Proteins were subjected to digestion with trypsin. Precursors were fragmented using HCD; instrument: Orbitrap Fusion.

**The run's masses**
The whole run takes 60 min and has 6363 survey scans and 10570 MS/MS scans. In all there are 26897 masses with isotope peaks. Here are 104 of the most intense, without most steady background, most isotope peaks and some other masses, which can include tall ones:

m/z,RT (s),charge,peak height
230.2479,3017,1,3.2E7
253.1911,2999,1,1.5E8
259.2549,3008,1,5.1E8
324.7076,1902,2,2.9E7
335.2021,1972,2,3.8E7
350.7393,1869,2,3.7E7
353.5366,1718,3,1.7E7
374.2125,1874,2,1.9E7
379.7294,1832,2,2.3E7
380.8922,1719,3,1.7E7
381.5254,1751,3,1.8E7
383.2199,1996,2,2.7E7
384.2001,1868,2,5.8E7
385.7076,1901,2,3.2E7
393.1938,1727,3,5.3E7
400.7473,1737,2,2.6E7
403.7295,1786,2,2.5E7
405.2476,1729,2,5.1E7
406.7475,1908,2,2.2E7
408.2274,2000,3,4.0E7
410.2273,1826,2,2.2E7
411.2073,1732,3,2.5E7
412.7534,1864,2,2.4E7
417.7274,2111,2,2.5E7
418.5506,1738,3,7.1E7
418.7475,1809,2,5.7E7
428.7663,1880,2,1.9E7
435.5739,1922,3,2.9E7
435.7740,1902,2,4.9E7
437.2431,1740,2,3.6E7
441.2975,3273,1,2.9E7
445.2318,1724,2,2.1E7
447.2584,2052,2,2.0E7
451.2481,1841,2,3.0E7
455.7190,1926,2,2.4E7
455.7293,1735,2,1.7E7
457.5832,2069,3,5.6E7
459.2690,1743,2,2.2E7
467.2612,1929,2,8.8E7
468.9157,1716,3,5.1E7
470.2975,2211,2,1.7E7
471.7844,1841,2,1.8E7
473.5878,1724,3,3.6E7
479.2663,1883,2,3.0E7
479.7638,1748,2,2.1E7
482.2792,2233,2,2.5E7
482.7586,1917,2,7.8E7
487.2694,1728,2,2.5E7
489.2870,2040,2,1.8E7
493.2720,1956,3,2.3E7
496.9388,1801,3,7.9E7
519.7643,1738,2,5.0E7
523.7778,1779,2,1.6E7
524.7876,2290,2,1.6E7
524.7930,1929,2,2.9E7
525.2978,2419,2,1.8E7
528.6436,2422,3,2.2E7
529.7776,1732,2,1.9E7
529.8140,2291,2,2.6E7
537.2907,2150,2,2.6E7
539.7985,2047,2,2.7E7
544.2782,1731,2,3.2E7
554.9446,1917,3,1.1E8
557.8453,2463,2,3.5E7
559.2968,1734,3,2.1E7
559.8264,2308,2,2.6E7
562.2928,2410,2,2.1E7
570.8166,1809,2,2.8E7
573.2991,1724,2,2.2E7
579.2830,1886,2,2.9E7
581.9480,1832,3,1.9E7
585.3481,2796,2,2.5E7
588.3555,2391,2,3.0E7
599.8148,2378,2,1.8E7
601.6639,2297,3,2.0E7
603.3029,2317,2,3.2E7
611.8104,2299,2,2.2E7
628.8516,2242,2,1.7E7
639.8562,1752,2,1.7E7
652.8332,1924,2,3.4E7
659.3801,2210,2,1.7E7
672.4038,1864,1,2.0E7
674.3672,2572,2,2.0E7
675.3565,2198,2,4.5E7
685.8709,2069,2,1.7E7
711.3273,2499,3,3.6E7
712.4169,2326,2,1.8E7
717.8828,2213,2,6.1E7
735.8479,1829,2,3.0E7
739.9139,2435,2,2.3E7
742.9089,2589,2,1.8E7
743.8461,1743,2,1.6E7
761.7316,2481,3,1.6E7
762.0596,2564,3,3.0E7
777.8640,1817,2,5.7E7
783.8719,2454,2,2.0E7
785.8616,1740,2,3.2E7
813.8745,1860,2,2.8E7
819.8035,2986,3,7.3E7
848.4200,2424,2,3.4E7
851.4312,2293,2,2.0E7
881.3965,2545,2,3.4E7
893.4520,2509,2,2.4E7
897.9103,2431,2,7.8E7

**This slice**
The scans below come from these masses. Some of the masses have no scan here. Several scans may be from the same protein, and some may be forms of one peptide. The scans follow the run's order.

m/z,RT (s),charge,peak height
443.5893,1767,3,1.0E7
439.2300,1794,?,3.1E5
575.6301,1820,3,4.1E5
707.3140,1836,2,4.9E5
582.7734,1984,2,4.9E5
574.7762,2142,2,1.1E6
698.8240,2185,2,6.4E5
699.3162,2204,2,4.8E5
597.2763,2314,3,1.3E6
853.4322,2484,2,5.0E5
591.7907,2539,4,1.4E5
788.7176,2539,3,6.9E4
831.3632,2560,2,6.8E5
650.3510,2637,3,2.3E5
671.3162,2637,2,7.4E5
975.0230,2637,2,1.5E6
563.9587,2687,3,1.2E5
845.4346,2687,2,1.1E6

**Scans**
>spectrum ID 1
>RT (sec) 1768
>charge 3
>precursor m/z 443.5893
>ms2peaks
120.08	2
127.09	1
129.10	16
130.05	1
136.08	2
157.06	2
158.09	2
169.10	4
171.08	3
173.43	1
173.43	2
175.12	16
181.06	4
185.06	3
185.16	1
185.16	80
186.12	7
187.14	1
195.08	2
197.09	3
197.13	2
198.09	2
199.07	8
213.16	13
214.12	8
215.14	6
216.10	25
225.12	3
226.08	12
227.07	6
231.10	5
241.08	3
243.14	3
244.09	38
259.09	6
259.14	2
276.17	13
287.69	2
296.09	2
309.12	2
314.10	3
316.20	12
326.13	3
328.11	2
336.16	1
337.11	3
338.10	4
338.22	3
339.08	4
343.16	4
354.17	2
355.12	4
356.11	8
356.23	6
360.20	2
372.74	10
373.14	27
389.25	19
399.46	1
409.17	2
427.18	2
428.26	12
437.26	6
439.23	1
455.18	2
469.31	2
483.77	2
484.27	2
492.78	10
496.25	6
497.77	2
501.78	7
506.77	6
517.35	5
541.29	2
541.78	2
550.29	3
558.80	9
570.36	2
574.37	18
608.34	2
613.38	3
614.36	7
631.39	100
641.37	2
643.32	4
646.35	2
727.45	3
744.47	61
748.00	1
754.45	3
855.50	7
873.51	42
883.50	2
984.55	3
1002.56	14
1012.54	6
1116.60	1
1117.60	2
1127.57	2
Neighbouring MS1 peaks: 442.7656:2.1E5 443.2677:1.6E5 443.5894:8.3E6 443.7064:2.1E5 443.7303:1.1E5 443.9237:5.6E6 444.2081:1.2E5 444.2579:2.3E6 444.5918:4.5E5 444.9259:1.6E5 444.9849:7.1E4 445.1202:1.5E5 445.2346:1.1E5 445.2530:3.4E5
Match: LVNEKAKELER
Certainty: possible
Other contenders: n/a
Explained peaks: 158.09 y1-NH3 | 175.12 y1 | 185.16 a2 | 213.16 b2 | 343.16 VNE internal | 428.26 y7-H2O^2+ | 437.26 y7^2+ | 492.78 y8-H2O^2+ | 501.78 y8^2+ | 550.29 y9-NH3^2+ | 558.80 y9^2+ | 608.34 y10^2+ | 855.50 y7-H2O | 873.51 y7 | 984.55 y8-H2O | 1002.56 y8 | 1116.60 y9

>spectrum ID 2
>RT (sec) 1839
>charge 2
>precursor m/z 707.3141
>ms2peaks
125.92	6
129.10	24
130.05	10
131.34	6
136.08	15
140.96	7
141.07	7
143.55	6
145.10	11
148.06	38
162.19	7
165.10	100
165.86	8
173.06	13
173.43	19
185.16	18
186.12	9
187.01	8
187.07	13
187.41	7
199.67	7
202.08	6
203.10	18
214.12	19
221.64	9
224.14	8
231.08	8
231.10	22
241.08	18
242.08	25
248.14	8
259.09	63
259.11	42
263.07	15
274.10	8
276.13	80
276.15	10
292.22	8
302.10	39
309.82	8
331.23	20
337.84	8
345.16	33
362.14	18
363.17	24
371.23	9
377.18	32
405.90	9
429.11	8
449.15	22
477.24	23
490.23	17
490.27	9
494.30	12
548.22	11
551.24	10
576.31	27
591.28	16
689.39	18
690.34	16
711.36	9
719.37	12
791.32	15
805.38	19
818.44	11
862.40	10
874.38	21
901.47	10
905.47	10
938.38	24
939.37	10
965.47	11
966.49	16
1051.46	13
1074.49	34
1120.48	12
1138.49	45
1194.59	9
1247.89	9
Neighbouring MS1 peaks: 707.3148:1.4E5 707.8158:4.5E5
Match: FQSIKDM[Oxidation]VN[Deamidated]GEE
Certainty: confident
Other contenders: n/a
Explained peaks: 130.05 y1-H2O | 148.06 y1 | 248.14 a2 | 259.09 y2-H2O | 259.11 b2-NH3 | 276.13 b2 | 302.10 N[Deamidated]GE internal | 345.16 b3-H2O | 362.14 DM[Oxidation]V internal | 363.17 b3 | 449.15 y4 | 490.23 KDM[Oxidation]V internal | 548.22 y5 | 719.37 b6 | 874.38 y8-CH4SO | 938.38 y8 | 965.47 b8 | 1051.46 y9 | 1074.49 y10-CH4SO | 1138.49 y10

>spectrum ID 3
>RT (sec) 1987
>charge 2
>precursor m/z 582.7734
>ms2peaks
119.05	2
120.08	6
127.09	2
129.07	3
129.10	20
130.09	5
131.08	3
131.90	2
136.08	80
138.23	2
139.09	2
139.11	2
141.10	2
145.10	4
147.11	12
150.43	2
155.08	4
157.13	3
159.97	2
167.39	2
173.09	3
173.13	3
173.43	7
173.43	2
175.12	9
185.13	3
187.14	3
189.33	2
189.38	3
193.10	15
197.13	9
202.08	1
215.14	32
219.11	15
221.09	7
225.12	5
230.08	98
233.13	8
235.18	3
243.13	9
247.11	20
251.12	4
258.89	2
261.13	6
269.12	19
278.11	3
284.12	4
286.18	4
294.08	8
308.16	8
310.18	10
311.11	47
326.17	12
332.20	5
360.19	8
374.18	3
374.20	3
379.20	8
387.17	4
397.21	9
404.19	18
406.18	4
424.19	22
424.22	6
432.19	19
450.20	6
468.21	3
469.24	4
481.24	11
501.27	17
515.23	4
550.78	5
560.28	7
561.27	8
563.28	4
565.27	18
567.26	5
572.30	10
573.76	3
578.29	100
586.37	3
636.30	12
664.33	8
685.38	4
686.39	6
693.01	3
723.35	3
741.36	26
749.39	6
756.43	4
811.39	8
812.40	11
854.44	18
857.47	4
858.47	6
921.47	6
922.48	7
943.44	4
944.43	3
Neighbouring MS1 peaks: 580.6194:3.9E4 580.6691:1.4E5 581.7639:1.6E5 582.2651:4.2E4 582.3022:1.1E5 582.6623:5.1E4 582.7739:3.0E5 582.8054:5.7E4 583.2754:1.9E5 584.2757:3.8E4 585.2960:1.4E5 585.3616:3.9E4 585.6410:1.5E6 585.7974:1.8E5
Match: YM[Oxidation]LYPGNYK
Certainty: confident
Other contenders: n/a
Explained peaks: 129.10 y1-H2O | 130.09 y1-NH3 | 136.08 Y immonium | 147.11 y1 | 247.11 b2-CH4SO | 269.12 PGN internal | 310.18 y2 | 311.11 b2 | 360.19 b3-CH4SO | 406.18 b3-H2O | 424.19 b3 | 424.22 y3 | 432.19 YPGN internal | 481.24 y4 | 550.78 p-CH4SO^2+ | 561.27 y5-NH3 | 573.76 p-H2O^2+ | 578.29 y5 | 741.36 y6 | 854.44 y7

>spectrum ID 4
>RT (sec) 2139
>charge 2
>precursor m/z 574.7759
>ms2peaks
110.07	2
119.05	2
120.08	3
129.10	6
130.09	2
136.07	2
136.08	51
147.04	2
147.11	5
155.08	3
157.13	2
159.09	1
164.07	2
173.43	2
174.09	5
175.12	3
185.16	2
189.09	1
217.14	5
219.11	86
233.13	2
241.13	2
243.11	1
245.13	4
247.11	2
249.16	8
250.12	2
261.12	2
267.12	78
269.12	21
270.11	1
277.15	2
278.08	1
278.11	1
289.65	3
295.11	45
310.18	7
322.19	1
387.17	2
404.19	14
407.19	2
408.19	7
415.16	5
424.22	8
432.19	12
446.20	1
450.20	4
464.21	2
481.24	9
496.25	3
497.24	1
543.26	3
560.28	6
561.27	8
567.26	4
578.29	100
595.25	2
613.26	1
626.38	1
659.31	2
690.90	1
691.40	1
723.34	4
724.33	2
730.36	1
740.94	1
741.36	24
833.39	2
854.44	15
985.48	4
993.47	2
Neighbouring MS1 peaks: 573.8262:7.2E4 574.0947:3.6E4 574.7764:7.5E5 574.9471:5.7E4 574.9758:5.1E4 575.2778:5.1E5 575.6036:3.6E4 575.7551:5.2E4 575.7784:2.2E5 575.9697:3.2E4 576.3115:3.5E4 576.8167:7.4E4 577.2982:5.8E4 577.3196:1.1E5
Against scan 3, this peptide measures about 16.00 Da lighter. Shared peaks include scan 3's y1, y2, y3, y4, y5, y6 and y7. Shifted by that mass: that scan's b2 to 295.11, b3 to 408.19.
Match: YMLYPGNYK
Certainty: confident
Other contenders: n/a
Explained peaks: 129.10 y1-H2O | 130.09 y1-NH3 | 136.08 Y immonium | 147.11 y1 | 155.08 PG internal | 217.14 ML-CO internal | 233.13 YP-CO internal | 245.13 ML internal | 249.16 LY-CO internal | 250.12 NY-CO internal | 261.12 YP internal | 267.12 a2 | 269.12 PGN internal | 277.15 LY internal | 278.11 NY internal | 289.65 y5^2+ | 295.11 b2 | 310.18 y2 | 407.19 y3-NH3 | 408.19 b3 | 424.22 y3 | 432.19 YPGN internal | 464.21 y4-NH3 | 481.24 y4 | 561.27 y5-NH3 | 578.29 y5 | 724.33 y6-NH3 | 741.36 y6 | 854.44 y7 | 985.48 y8

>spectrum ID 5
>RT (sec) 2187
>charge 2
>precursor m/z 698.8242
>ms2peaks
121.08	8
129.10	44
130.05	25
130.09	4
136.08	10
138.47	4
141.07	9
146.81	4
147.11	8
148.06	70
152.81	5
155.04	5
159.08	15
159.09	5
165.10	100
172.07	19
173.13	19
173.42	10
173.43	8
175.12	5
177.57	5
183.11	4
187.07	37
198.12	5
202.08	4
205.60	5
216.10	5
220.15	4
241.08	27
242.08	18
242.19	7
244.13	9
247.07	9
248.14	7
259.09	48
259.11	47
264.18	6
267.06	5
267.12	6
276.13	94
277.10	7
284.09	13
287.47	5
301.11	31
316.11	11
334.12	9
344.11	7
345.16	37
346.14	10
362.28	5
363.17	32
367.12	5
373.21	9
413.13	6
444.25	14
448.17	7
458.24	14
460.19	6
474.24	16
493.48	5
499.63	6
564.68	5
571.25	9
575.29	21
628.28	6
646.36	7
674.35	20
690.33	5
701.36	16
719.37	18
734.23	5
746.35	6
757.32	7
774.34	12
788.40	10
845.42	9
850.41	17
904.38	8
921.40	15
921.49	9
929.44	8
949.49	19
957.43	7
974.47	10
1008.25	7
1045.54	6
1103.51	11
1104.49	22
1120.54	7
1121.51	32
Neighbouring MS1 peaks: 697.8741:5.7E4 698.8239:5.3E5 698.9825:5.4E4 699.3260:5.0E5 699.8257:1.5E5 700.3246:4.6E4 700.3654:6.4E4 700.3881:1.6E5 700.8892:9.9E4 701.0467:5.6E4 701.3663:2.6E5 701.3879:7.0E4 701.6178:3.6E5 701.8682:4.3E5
Compared with scan 2, this peptide measures about 16.98 Da lighter. The peaks in common include that scan's b2, b3, b6 and y1. Moved by the same mass: that scan's y8 to 921.40, y10 to 1121.51.
Match: FQSIKDMVNGEE
Certainty: confident
Other contenders: n/a
Explained peaks: 130.05 y1-H2O | 148.06 y1 | 159.08 GE-CO internal | 172.07 NG internal | 187.07 GE internal | 216.10 QS internal | 242.19 IK internal | 244.13 KD internal | 247.07 DM internal | 248.14 a2 | 259.09 y2-H2O | 259.11 b2-NH3 | 276.13 b2 | 277.10 y2 | 301.11 NGE internal | 316.11 y3-H2O | 334.12 y3 | 345.16 b3-H2O | 346.14 b3-NH3 | 363.17 b3 | 444.25 SIKD internal | 448.17 y4 | 458.24 b4-H2O | 460.19 DMVN internal | 474.24 KDMV internal | 701.36 b6-H2O | 719.37 b6 | 850.41 b7 | 921.40 y8 | 921.49 a8 | 949.49 b8 | 1103.51 b10-NH3 | 1104.49 y10-NH3 | 1120.54 b10 | 1121.51 y10

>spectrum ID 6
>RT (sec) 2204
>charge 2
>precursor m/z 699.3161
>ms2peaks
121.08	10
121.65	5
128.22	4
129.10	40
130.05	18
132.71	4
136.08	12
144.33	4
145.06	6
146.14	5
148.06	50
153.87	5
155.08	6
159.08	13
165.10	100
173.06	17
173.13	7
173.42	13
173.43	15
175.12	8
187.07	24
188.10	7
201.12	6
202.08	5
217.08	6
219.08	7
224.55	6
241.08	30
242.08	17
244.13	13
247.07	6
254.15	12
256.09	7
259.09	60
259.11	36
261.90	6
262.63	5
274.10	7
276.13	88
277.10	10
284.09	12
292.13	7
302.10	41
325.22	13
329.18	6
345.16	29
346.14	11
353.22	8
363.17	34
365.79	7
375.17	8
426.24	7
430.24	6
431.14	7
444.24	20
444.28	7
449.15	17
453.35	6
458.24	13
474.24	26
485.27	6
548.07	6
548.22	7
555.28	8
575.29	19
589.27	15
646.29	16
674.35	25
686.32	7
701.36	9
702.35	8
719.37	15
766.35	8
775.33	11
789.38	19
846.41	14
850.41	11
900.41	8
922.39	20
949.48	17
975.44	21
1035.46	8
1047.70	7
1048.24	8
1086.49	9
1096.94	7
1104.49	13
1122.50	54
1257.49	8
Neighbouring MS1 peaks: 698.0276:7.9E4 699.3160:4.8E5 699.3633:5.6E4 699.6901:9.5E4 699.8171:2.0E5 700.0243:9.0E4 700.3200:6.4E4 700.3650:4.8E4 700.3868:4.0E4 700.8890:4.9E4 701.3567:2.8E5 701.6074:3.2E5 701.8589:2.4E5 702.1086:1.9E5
Against scan 5, this peptide measures about 0.98 Da heavier. Recurring here: scan 5's b2, b3, b6, b7, b8, y1 and y2. Shifted by that mass: that scan's y4 to 449.15, y8 to 922.39, y10 to 1122.50.
Match: FQSIKDMVN[Deamidated]GEE
Certainty: confident
Other contenders: n/a
Explained peaks: 130.05 y1-H2O | 148.06 y1 | 259.09 y2-H2O | 259.11 b2-NH3 | 276.13 b2 | 277.10 y2 | 284.09 N[Deamidated]GE-H2O internal | 302.10 N[Deamidated]GE internal | 329.18 QSI internal | 345.16 b3-H2O | 346.14 b3-NH3 | 363.17 b3 | 375.17 KDM internal | 431.14 y4-H2O | 444.24 SIKD internal | 449.15 y4 | 458.24 b4-H2O | 474.24 KDMV internal | 548.22 y5 | 701.36 b6-H2O | 702.35 b6-NH3 | 719.37 b6 | 850.41 b7 | 922.39 y8 | 949.48 b8 | 1035.46 y9 | 1122.50 y10

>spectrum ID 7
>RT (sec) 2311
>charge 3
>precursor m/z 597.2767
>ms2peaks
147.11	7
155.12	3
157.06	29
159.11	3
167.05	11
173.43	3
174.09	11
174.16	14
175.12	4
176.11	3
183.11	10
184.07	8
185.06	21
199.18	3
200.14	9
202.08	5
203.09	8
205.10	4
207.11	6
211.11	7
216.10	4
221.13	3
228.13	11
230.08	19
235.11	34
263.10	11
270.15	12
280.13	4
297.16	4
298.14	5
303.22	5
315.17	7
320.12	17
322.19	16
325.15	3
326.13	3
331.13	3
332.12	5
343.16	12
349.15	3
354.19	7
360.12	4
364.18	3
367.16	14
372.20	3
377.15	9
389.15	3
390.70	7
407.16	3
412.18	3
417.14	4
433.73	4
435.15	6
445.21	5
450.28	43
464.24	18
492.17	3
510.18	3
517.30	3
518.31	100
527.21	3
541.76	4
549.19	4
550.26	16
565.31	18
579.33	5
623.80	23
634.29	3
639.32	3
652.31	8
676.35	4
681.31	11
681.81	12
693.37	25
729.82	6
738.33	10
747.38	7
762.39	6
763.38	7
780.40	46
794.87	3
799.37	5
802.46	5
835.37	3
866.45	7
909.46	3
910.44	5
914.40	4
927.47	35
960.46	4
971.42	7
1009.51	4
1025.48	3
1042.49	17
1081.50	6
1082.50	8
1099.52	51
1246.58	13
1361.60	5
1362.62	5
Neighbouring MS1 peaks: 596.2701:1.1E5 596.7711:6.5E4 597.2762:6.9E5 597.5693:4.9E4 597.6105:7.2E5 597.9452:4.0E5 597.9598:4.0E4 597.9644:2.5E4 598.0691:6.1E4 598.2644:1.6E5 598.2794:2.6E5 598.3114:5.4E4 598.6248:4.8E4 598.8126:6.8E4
Match: SNLNDFGDFSQDFRK
Certainty: confident
Other contenders: n/a
Explained peaks: 147.11 y1 | 174.09 a2 | 184.07 b2-H2O | 185.06 b2-NH3 | 200.14 NL-CO internal | 202.08 b2 | 205.10 FG internal | 207.11 FS-CO internal | 216.10 SQ internal | 228.13 NL internal | 230.08 ND internal | 235.11 FS internal | 263.10 DF internal | 297.16 b3-H2O | 298.14 b3-NH3 | 303.22 y2 | 315.17 b3 | 320.12 DFG internal | 331.13 SQD internal | 343.16 LND internal | 377.15 NDF internal | 390.70 y6^2+ | 407.16 GDFS internal | 412.18 b4-NH3 | 435.15 DFGD internal | 450.28 y3 | 464.24 y7^2+ | 527.21 b5-NH3 | 550.26 y9^2+ | 565.31 y4 | 623.80 y10^2+ | 676.35 y5-NH3 | 681.31 y11^2+ | 681.81 y11^2+ isotope | 693.37 y5 | 729.82 y12-NH3^2+ | 738.33 y12^2+ | 762.39 y6-H2O | 763.38 y6-NH3 | 780.40 y6 | 794.87 y13^2+ | 909.46 y7-H2O | 910.44 y7-NH3 | 927.47 y7 | 1025.48 y8-NH3 | 1042.49 y8 | 1081.50 y9-H2O | 1082.50 y9-NH3 | 1099.52 y9 | 1246.58 y10 | 1361.60 y11

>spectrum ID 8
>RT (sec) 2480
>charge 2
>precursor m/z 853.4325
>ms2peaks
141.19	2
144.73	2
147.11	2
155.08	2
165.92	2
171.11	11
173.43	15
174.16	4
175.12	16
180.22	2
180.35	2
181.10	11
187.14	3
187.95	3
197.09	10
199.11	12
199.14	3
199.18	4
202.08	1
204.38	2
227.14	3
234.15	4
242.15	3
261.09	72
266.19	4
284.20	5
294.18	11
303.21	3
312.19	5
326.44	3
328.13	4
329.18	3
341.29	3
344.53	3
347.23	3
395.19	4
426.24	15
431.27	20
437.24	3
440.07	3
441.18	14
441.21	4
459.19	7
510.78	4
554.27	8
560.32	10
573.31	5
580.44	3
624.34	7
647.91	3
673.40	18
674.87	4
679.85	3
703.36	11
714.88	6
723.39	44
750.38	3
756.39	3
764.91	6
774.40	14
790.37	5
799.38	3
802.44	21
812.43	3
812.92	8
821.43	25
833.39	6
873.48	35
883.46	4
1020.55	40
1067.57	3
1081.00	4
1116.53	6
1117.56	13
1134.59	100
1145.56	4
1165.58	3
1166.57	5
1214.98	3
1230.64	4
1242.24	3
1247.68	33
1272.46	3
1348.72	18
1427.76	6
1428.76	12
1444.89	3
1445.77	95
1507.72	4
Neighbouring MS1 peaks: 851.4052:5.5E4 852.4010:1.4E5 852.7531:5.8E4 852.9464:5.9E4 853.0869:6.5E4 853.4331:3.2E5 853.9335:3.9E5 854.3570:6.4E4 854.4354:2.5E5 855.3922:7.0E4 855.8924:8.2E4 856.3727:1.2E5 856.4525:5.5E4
Match: [Acetyl]-AM[Oxidation]PTINFAELEGAKR
Certainty: confident
Other contenders: n/a
Explained peaks: 171.11 PT-CO internal | 175.12 y1 | 181.10 PT-H2O internal | 197.09 b2-CH4SO | 199.11 PT internal | 261.09 b2 | 294.18 PTI-H2O internal | 303.21 y2 | 312.19 PTI internal | 329.18 TIN internal | 395.19 b4-CH4SO | 426.24 PTIN internal | 431.27 y4 | 437.24 y8^2+ | 441.18 b4-H2O | 459.19 b4 | 510.78 y9^2+ | 554.27 b5-H2O | 560.32 y5 | 573.31 PTINF internal | 624.34 y11^2+ | 673.40 y6 | 674.87 y12^2+ | 714.88 y13-NH3^2+ | 723.39 y13^2+ | 802.44 y7 | 821.43 p-CH4SO^2+ | 833.39 b7 | 873.48 y8 | 1020.55 y9 | 1117.56 y10-NH3 | 1134.59 y10 | 1230.64 y11-NH3 | 1247.68 y11 | 1348.72 y12 | 1427.76 y13-H2O | 1428.76 y13-NH3 | 1445.77 y13

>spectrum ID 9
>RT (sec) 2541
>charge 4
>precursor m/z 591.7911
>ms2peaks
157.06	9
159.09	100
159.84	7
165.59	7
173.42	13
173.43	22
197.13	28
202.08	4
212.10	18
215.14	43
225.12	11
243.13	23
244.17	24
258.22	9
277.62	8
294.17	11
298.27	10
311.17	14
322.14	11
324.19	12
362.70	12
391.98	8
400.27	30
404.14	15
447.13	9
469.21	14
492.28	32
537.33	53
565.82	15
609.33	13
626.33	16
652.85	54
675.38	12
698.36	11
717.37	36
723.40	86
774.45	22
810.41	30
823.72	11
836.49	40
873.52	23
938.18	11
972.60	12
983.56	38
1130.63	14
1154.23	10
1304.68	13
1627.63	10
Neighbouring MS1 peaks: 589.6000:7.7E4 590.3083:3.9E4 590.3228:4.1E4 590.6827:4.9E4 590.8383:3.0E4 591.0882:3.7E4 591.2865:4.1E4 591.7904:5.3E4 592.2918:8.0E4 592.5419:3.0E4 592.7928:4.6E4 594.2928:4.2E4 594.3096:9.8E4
Match: EIVSNSDWESSFFIWHRPK
Certainty: confident
Other contenders: n/a
Explained peaks: 159.09 W immonium | 215.14 a2 | 225.12 b2-H2O | 243.13 b2 | 244.17 y2 | 294.17 HR internal | 324.19 b3-H2O | 400.27 y3 | 404.14 SNSD internal | 469.21 SSFF internal | 492.28 y7^2+ | 537.33 y4 | 565.82 y8^2+ | 609.33 y9^2+ | 652.85 y10^2+ | 717.37 y11^2+ | 723.40 y5 | 810.41 y12^2+ | 836.49 y6 | 983.56 y7 | 1130.63 y8 | 1304.68 y10

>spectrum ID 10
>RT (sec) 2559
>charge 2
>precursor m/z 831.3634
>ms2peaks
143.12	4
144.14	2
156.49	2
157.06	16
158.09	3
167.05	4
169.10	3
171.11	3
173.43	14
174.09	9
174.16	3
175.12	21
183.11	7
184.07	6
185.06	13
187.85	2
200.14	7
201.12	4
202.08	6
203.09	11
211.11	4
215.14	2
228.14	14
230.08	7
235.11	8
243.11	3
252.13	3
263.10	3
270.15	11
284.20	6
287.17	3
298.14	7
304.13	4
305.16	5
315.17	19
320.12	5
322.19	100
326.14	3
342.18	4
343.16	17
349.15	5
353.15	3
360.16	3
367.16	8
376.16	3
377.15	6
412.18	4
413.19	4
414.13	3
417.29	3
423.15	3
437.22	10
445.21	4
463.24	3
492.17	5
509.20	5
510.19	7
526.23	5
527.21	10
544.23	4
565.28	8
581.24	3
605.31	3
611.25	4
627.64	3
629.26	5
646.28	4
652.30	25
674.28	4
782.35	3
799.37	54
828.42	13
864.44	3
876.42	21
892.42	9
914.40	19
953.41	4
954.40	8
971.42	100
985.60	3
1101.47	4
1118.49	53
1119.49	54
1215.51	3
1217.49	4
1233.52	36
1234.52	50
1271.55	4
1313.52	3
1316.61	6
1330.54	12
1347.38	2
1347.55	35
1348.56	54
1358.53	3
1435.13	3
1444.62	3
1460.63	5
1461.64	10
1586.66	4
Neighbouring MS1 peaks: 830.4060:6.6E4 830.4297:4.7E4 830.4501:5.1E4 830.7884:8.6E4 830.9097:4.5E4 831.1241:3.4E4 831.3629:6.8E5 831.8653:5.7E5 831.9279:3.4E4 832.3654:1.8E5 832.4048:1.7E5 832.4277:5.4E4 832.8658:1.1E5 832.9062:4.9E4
Against scan 7, the neutral mass is about 128.10 Da lighter. Recurring here: that scan's b2 and b3. Moved by the same mass: scan 7's y2 to 175.12 (y1 here), y3 to 322.19 (y2 here), y4 to 437.22 (y3 here), y5 to 565.28 (y4 here), y6 to 652.30 (y5 here).
Match: SNLNDFGDFSQDFR
Certainty: confident
Other contenders: n/a
Explained peaks: 158.09 y1-NH3 | 174.09 a2 | 175.12 y1 | 184.07 b2-H2O | 185.06 b2-NH3 | 200.14 NL-CO internal | 202.08 b2 | 228.14 NL internal | 230.08 ND internal | 235.11 FS internal | 263.10 DF internal | 287.17 a3 | 298.14 b3-NH3 | 305.16 y2-NH3 | 315.17 b3 | 320.12 DFG internal | 322.19 y2 | 342.18 NLN internal | 343.16 LND internal | 377.15 NDF internal | 412.18 b4-NH3 | 437.22 y3 | 526.23 b5-H2O | 527.21 b5-NH3 | 544.23 b5 | 565.28 y4 | 652.30 y5 | 674.28 y11^2+ | 782.35 y6-NH3 | 799.37 y6 | 914.40 y7 | 953.41 y8-H2O | 954.40 y8-NH3 | 971.42 y8 | 1101.47 y9-NH3 | 1118.49 y9 | 1119.49 y9 isotope | 1215.51 y10-H2O | 1233.52 y10 | 1234.52 y10 isotope | 1330.54 y11-NH3 | 1347.55 y11 | 1348.56 y11 isotope | 1460.63 y12

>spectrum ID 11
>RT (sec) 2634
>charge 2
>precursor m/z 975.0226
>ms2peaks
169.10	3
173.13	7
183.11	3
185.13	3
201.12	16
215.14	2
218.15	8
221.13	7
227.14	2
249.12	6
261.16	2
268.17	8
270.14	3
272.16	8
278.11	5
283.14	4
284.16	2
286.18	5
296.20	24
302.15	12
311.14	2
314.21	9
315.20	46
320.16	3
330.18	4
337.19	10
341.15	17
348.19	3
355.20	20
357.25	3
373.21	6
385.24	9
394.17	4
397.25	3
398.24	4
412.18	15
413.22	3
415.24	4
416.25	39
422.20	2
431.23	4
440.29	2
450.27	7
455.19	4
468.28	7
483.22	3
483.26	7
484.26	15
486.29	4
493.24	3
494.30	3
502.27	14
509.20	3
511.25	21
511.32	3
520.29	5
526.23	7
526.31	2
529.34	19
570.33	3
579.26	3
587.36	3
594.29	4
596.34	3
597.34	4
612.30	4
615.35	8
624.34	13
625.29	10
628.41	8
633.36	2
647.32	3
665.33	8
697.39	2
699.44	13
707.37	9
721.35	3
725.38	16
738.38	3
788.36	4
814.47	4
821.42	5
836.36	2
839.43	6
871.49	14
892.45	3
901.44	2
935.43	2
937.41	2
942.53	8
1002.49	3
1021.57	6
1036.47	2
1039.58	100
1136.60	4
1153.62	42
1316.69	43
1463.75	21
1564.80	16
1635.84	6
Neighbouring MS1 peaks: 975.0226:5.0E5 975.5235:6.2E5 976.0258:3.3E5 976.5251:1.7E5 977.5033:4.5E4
Match: LSIATFYNPAGDAVITPAK
Certainty: confident
Other contenders: n/a
Explained peaks: 169.10 PA internal | 173.13 a2 | 183.11 b2-H2O | 185.13 IA internal | 201.12 b2 | 215.14 IT internal | 218.15 y2 | 221.13 TF-CO internal | 249.12 TF internal | 268.17 IAT-H2O internal | 270.14 TPA internal | 272.16 SIA internal | 278.11 YN internal | 283.14 FY-CO internal | 286.18 IAT internal | 296.20 b3-H2O | 302.15 ATF-H2O internal | 311.14 FY internal | 314.21 b3 | 315.20 y3 | 320.16 ATF internal | 341.15 PAGD internal | 357.25 a4 | 373.21 SIAT internal | 385.24 b4 | 394.17 TFY-H2O internal | 398.24 y4-H2O | 412.18 TFY internal | 416.25 y4 | 468.28 b5-H2O | 483.22 ATFY internal | 486.29 b5 | 511.25 PAGDAV internal | 511.32 y5-H2O | 520.29 y11^2+ | 526.23 TFYN internal | 529.34 y5 | 615.35 b6-H2O | 628.41 y6 | 633.36 b6 | 699.44 y7 | 814.47 y8 | 871.49 y9 | 892.45 b8-H2O | 942.53 y10 | 1021.57 y11-H2O | 1039.58 y11 | 1136.60 y12-NH3 | 1153.62 y12 | 1316.69 y13 | 1463.75 y14 | 1564.80 y15 | 1635.84 y16

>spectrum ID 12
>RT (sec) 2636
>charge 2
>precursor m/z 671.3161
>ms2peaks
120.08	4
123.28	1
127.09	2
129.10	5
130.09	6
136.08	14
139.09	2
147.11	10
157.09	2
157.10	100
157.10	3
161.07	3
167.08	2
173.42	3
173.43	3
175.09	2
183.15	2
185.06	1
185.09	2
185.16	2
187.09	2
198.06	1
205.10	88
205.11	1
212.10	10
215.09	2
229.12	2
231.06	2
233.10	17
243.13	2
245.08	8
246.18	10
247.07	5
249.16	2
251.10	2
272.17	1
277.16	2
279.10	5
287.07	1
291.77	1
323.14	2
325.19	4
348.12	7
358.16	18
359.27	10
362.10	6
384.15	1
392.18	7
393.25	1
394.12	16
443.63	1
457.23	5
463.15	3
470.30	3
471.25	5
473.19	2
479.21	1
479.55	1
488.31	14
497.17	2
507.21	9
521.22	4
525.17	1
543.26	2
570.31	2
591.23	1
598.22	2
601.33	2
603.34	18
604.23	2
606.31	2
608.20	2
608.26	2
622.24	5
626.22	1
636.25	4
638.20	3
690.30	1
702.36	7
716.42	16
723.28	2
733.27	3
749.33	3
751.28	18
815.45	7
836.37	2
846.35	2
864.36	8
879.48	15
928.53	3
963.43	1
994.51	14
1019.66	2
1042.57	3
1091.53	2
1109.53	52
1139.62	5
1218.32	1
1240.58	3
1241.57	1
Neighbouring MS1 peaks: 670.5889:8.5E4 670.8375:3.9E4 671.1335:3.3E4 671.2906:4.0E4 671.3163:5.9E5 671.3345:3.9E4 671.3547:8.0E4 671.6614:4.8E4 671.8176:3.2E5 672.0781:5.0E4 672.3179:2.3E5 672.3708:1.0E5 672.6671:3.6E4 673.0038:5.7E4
Match: TMDDYIDELVK
Certainty: confident
Other contenders: n/a
Explained peaks: 129.10 y1-H2O | 130.09 y1-NH3 | 136.08 Y immonium | 147.11 y1 | 205.10 a2 | 215.09 b2-H2O | 229.12 ID internal | 231.06 DD internal | 233.10 b2 | 243.13 EL internal | 245.08 DE internal | 246.18 y2 | 247.07 MD internal | 249.16 YI-CO internal | 251.10 DY-CO internal | 277.16 YI internal | 279.10 DY internal | 348.12 b3 | 358.16 IDE internal | 359.27 y3 | 362.10 MDD internal | 392.18 DYI internal | 394.12 DDY internal | 457.23 DELV internal | 463.15 b4 | 470.30 y4-H2O | 471.25 IDEL internal | 488.31 y4 | 507.21 DDYI internal | 521.22 YIDE internal | 525.17 MDDY internal | 598.22 a5 | 603.34 y5 | 608.20 b5-H2O | 626.22 b5 | 716.42 y6 | 879.48 y7 | 994.51 y8 | 1091.53 y9-H2O | 1109.53 y9 | 1240.58 y10

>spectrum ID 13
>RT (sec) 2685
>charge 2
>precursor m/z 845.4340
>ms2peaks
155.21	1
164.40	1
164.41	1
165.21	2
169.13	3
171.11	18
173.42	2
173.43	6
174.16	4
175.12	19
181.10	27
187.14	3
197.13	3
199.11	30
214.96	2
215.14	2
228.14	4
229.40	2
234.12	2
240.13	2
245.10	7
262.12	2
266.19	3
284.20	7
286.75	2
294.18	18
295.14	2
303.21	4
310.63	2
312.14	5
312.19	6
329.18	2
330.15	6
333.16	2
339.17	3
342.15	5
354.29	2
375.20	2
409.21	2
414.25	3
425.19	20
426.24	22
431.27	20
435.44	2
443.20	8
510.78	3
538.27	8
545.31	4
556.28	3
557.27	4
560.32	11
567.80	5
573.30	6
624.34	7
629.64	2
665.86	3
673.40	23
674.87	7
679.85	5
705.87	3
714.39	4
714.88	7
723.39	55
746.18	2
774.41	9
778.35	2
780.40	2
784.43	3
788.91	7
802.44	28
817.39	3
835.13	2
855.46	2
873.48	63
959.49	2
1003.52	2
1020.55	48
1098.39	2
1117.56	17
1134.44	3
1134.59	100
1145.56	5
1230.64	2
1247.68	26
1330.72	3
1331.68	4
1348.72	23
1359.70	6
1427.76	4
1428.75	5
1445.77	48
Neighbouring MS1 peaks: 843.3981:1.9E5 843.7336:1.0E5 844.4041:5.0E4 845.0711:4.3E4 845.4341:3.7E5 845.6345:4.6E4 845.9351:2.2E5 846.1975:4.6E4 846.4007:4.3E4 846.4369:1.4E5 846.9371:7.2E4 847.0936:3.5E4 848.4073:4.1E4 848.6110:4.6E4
Against scan 8, this peptide measures about 16.00 Da lighter. The peaks in common include that scan's y9^2+, y10, y11, y11^2+, y12, y12^2+, y13 and y13^2+. Shifted by that mass: scan 8's b2 to 245.10, b4 to 443.20, b7 to 817.39.
Match: [Acetyl]-AMPTINFAELEGAKR
Certainty: confident
Other contenders: n/a
Explained peaks: 171.11 PT-CO internal | 175.12 y1 | 181.10 PT-H2O internal | 187.14 TI-CO internal | 197.13 TI-H2O internal | 199.11 PT internal | 215.14 TI internal | 228.14 IN internal | 234.12 NF-CO internal | 245.10 b2 | 262.12 NF internal | 294.18 PTI-H2O internal | 303.21 y2 | 312.14 MPT-H2O internal | 312.19 PTI internal | 329.18 TIN internal | 330.15 MPT internal | 333.16 NFA internal | 342.15 b3 | 375.20 INF internal | 414.25 y4-NH3 | 425.19 b4-H2O | 426.24 PTIN internal | 431.27 y4 | 443.20 b4 | 510.78 y9^2+ | 538.27 b5-H2O | 556.28 b5 | 560.32 y5 | 567.80 y10^2+ | 573.30 PTINF internal | 624.34 y11^2+ | 665.86 y12-H2O^2+ | 673.40 y6 | 674.87 y12^2+ | 714.39 y13-H2O^2+ | 714.88 y13-NH3^2+ | 723.39 y13^2+ | 780.40 y14-NH3^2+ | 784.43 y7-H2O | 788.91 y14^2+ | 802.44 y7 | 817.39 b7 | 855.46 y8-H2O | 873.48 y8 | 1003.52 y9-NH3 | 1020.55 y9 | 1117.56 y10-NH3 | 1134.59 y10 | 1230.64 y11-NH3 | 1247.68 y11 | 1330.72 y12-H2O | 1348.72 y12 | 1427.76 y13-H2O | 1428.75 y13-NH3 | 1445.77 y13

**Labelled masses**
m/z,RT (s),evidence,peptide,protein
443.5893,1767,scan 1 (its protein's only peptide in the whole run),LVNEKAKELER (uncertain),"Trichohyalin (A0ABM3DVH5), if the peptide is right (rests on one peptide)"
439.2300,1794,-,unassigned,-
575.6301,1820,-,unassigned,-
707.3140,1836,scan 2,FQSIKDM[Oxidation]VN[Deamidated]GEE,aminocyclopropanecarboxylate oxidase (A0A0J8B2W2)
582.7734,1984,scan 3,YM[Oxidation]LYPGNYK,aminocyclopropanecarboxylate oxidase (A0A0J8B2W2)
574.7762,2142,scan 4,YMLYPGNYK,aminocyclopropanecarboxylate oxidase (A0A0J8B2W2)
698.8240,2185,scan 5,FQSIKDMVNGEE,aminocyclopropanecarboxylate oxidase (A0A0J8B2W2)
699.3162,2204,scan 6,FQSIKDMVN[Deamidated]GEE,aminocyclopropanecarboxylate oxidase (A0A0J8B2W2)
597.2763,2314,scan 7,SNLNDFGDFSQDFRK,aminocyclopropanecarboxylate oxidase (A0A0J8B2W2)
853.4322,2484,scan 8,[Acetyl]-AM[Oxidation]PTINFAELEGAKR,aminocyclopropanecarboxylate oxidase (A0A0J8B2W2)
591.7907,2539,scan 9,EIVSNSDWESSFFIWHRPK,aminocyclopropanecarboxylate oxidase (A0A0J8B2W2)
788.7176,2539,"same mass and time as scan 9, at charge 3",EIVSNSDWESSFFIWHRPK,aminocyclopropanecarboxylate oxidase (A0A0J8B2W2)
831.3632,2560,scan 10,SNLNDFGDFSQDFR,aminocyclopropanecarboxylate oxidase (A0A0J8B2W2)
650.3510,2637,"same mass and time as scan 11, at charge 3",LSIATFYNPAGDAVITPAK,aminocyclopropanecarboxylate oxidase (A0A0J8B2W2)
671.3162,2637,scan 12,TMDDYIDELVK,aminocyclopropanecarboxylate oxidase (A0A0J8B2W2)
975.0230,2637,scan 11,LSIATFYNPAGDAVITPAK,aminocyclopropanecarboxylate oxidase (A0A0J8B2W2)
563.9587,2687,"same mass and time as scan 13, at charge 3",[Acetyl]-AMPTINFAELEGAKR,aminocyclopropanecarboxylate oxidase (A0A0J8B2W2)
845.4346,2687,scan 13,[Acetyl]-AMPTINFAELEGAKR,aminocyclopropanecarboxylate oxidase (A0A0J8B2W2)

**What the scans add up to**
- Scans 2, 3, 4, 5, 6, 7, 8, 9, 10, 11, 12 and 13: 8 peptides of aminocyclopropanecarboxylate oxidase (BVRB_008110, A0A0J8B2W2). These scans cover residues 2-16, 78-122, 245-272 and 292-303 of its 303 residues.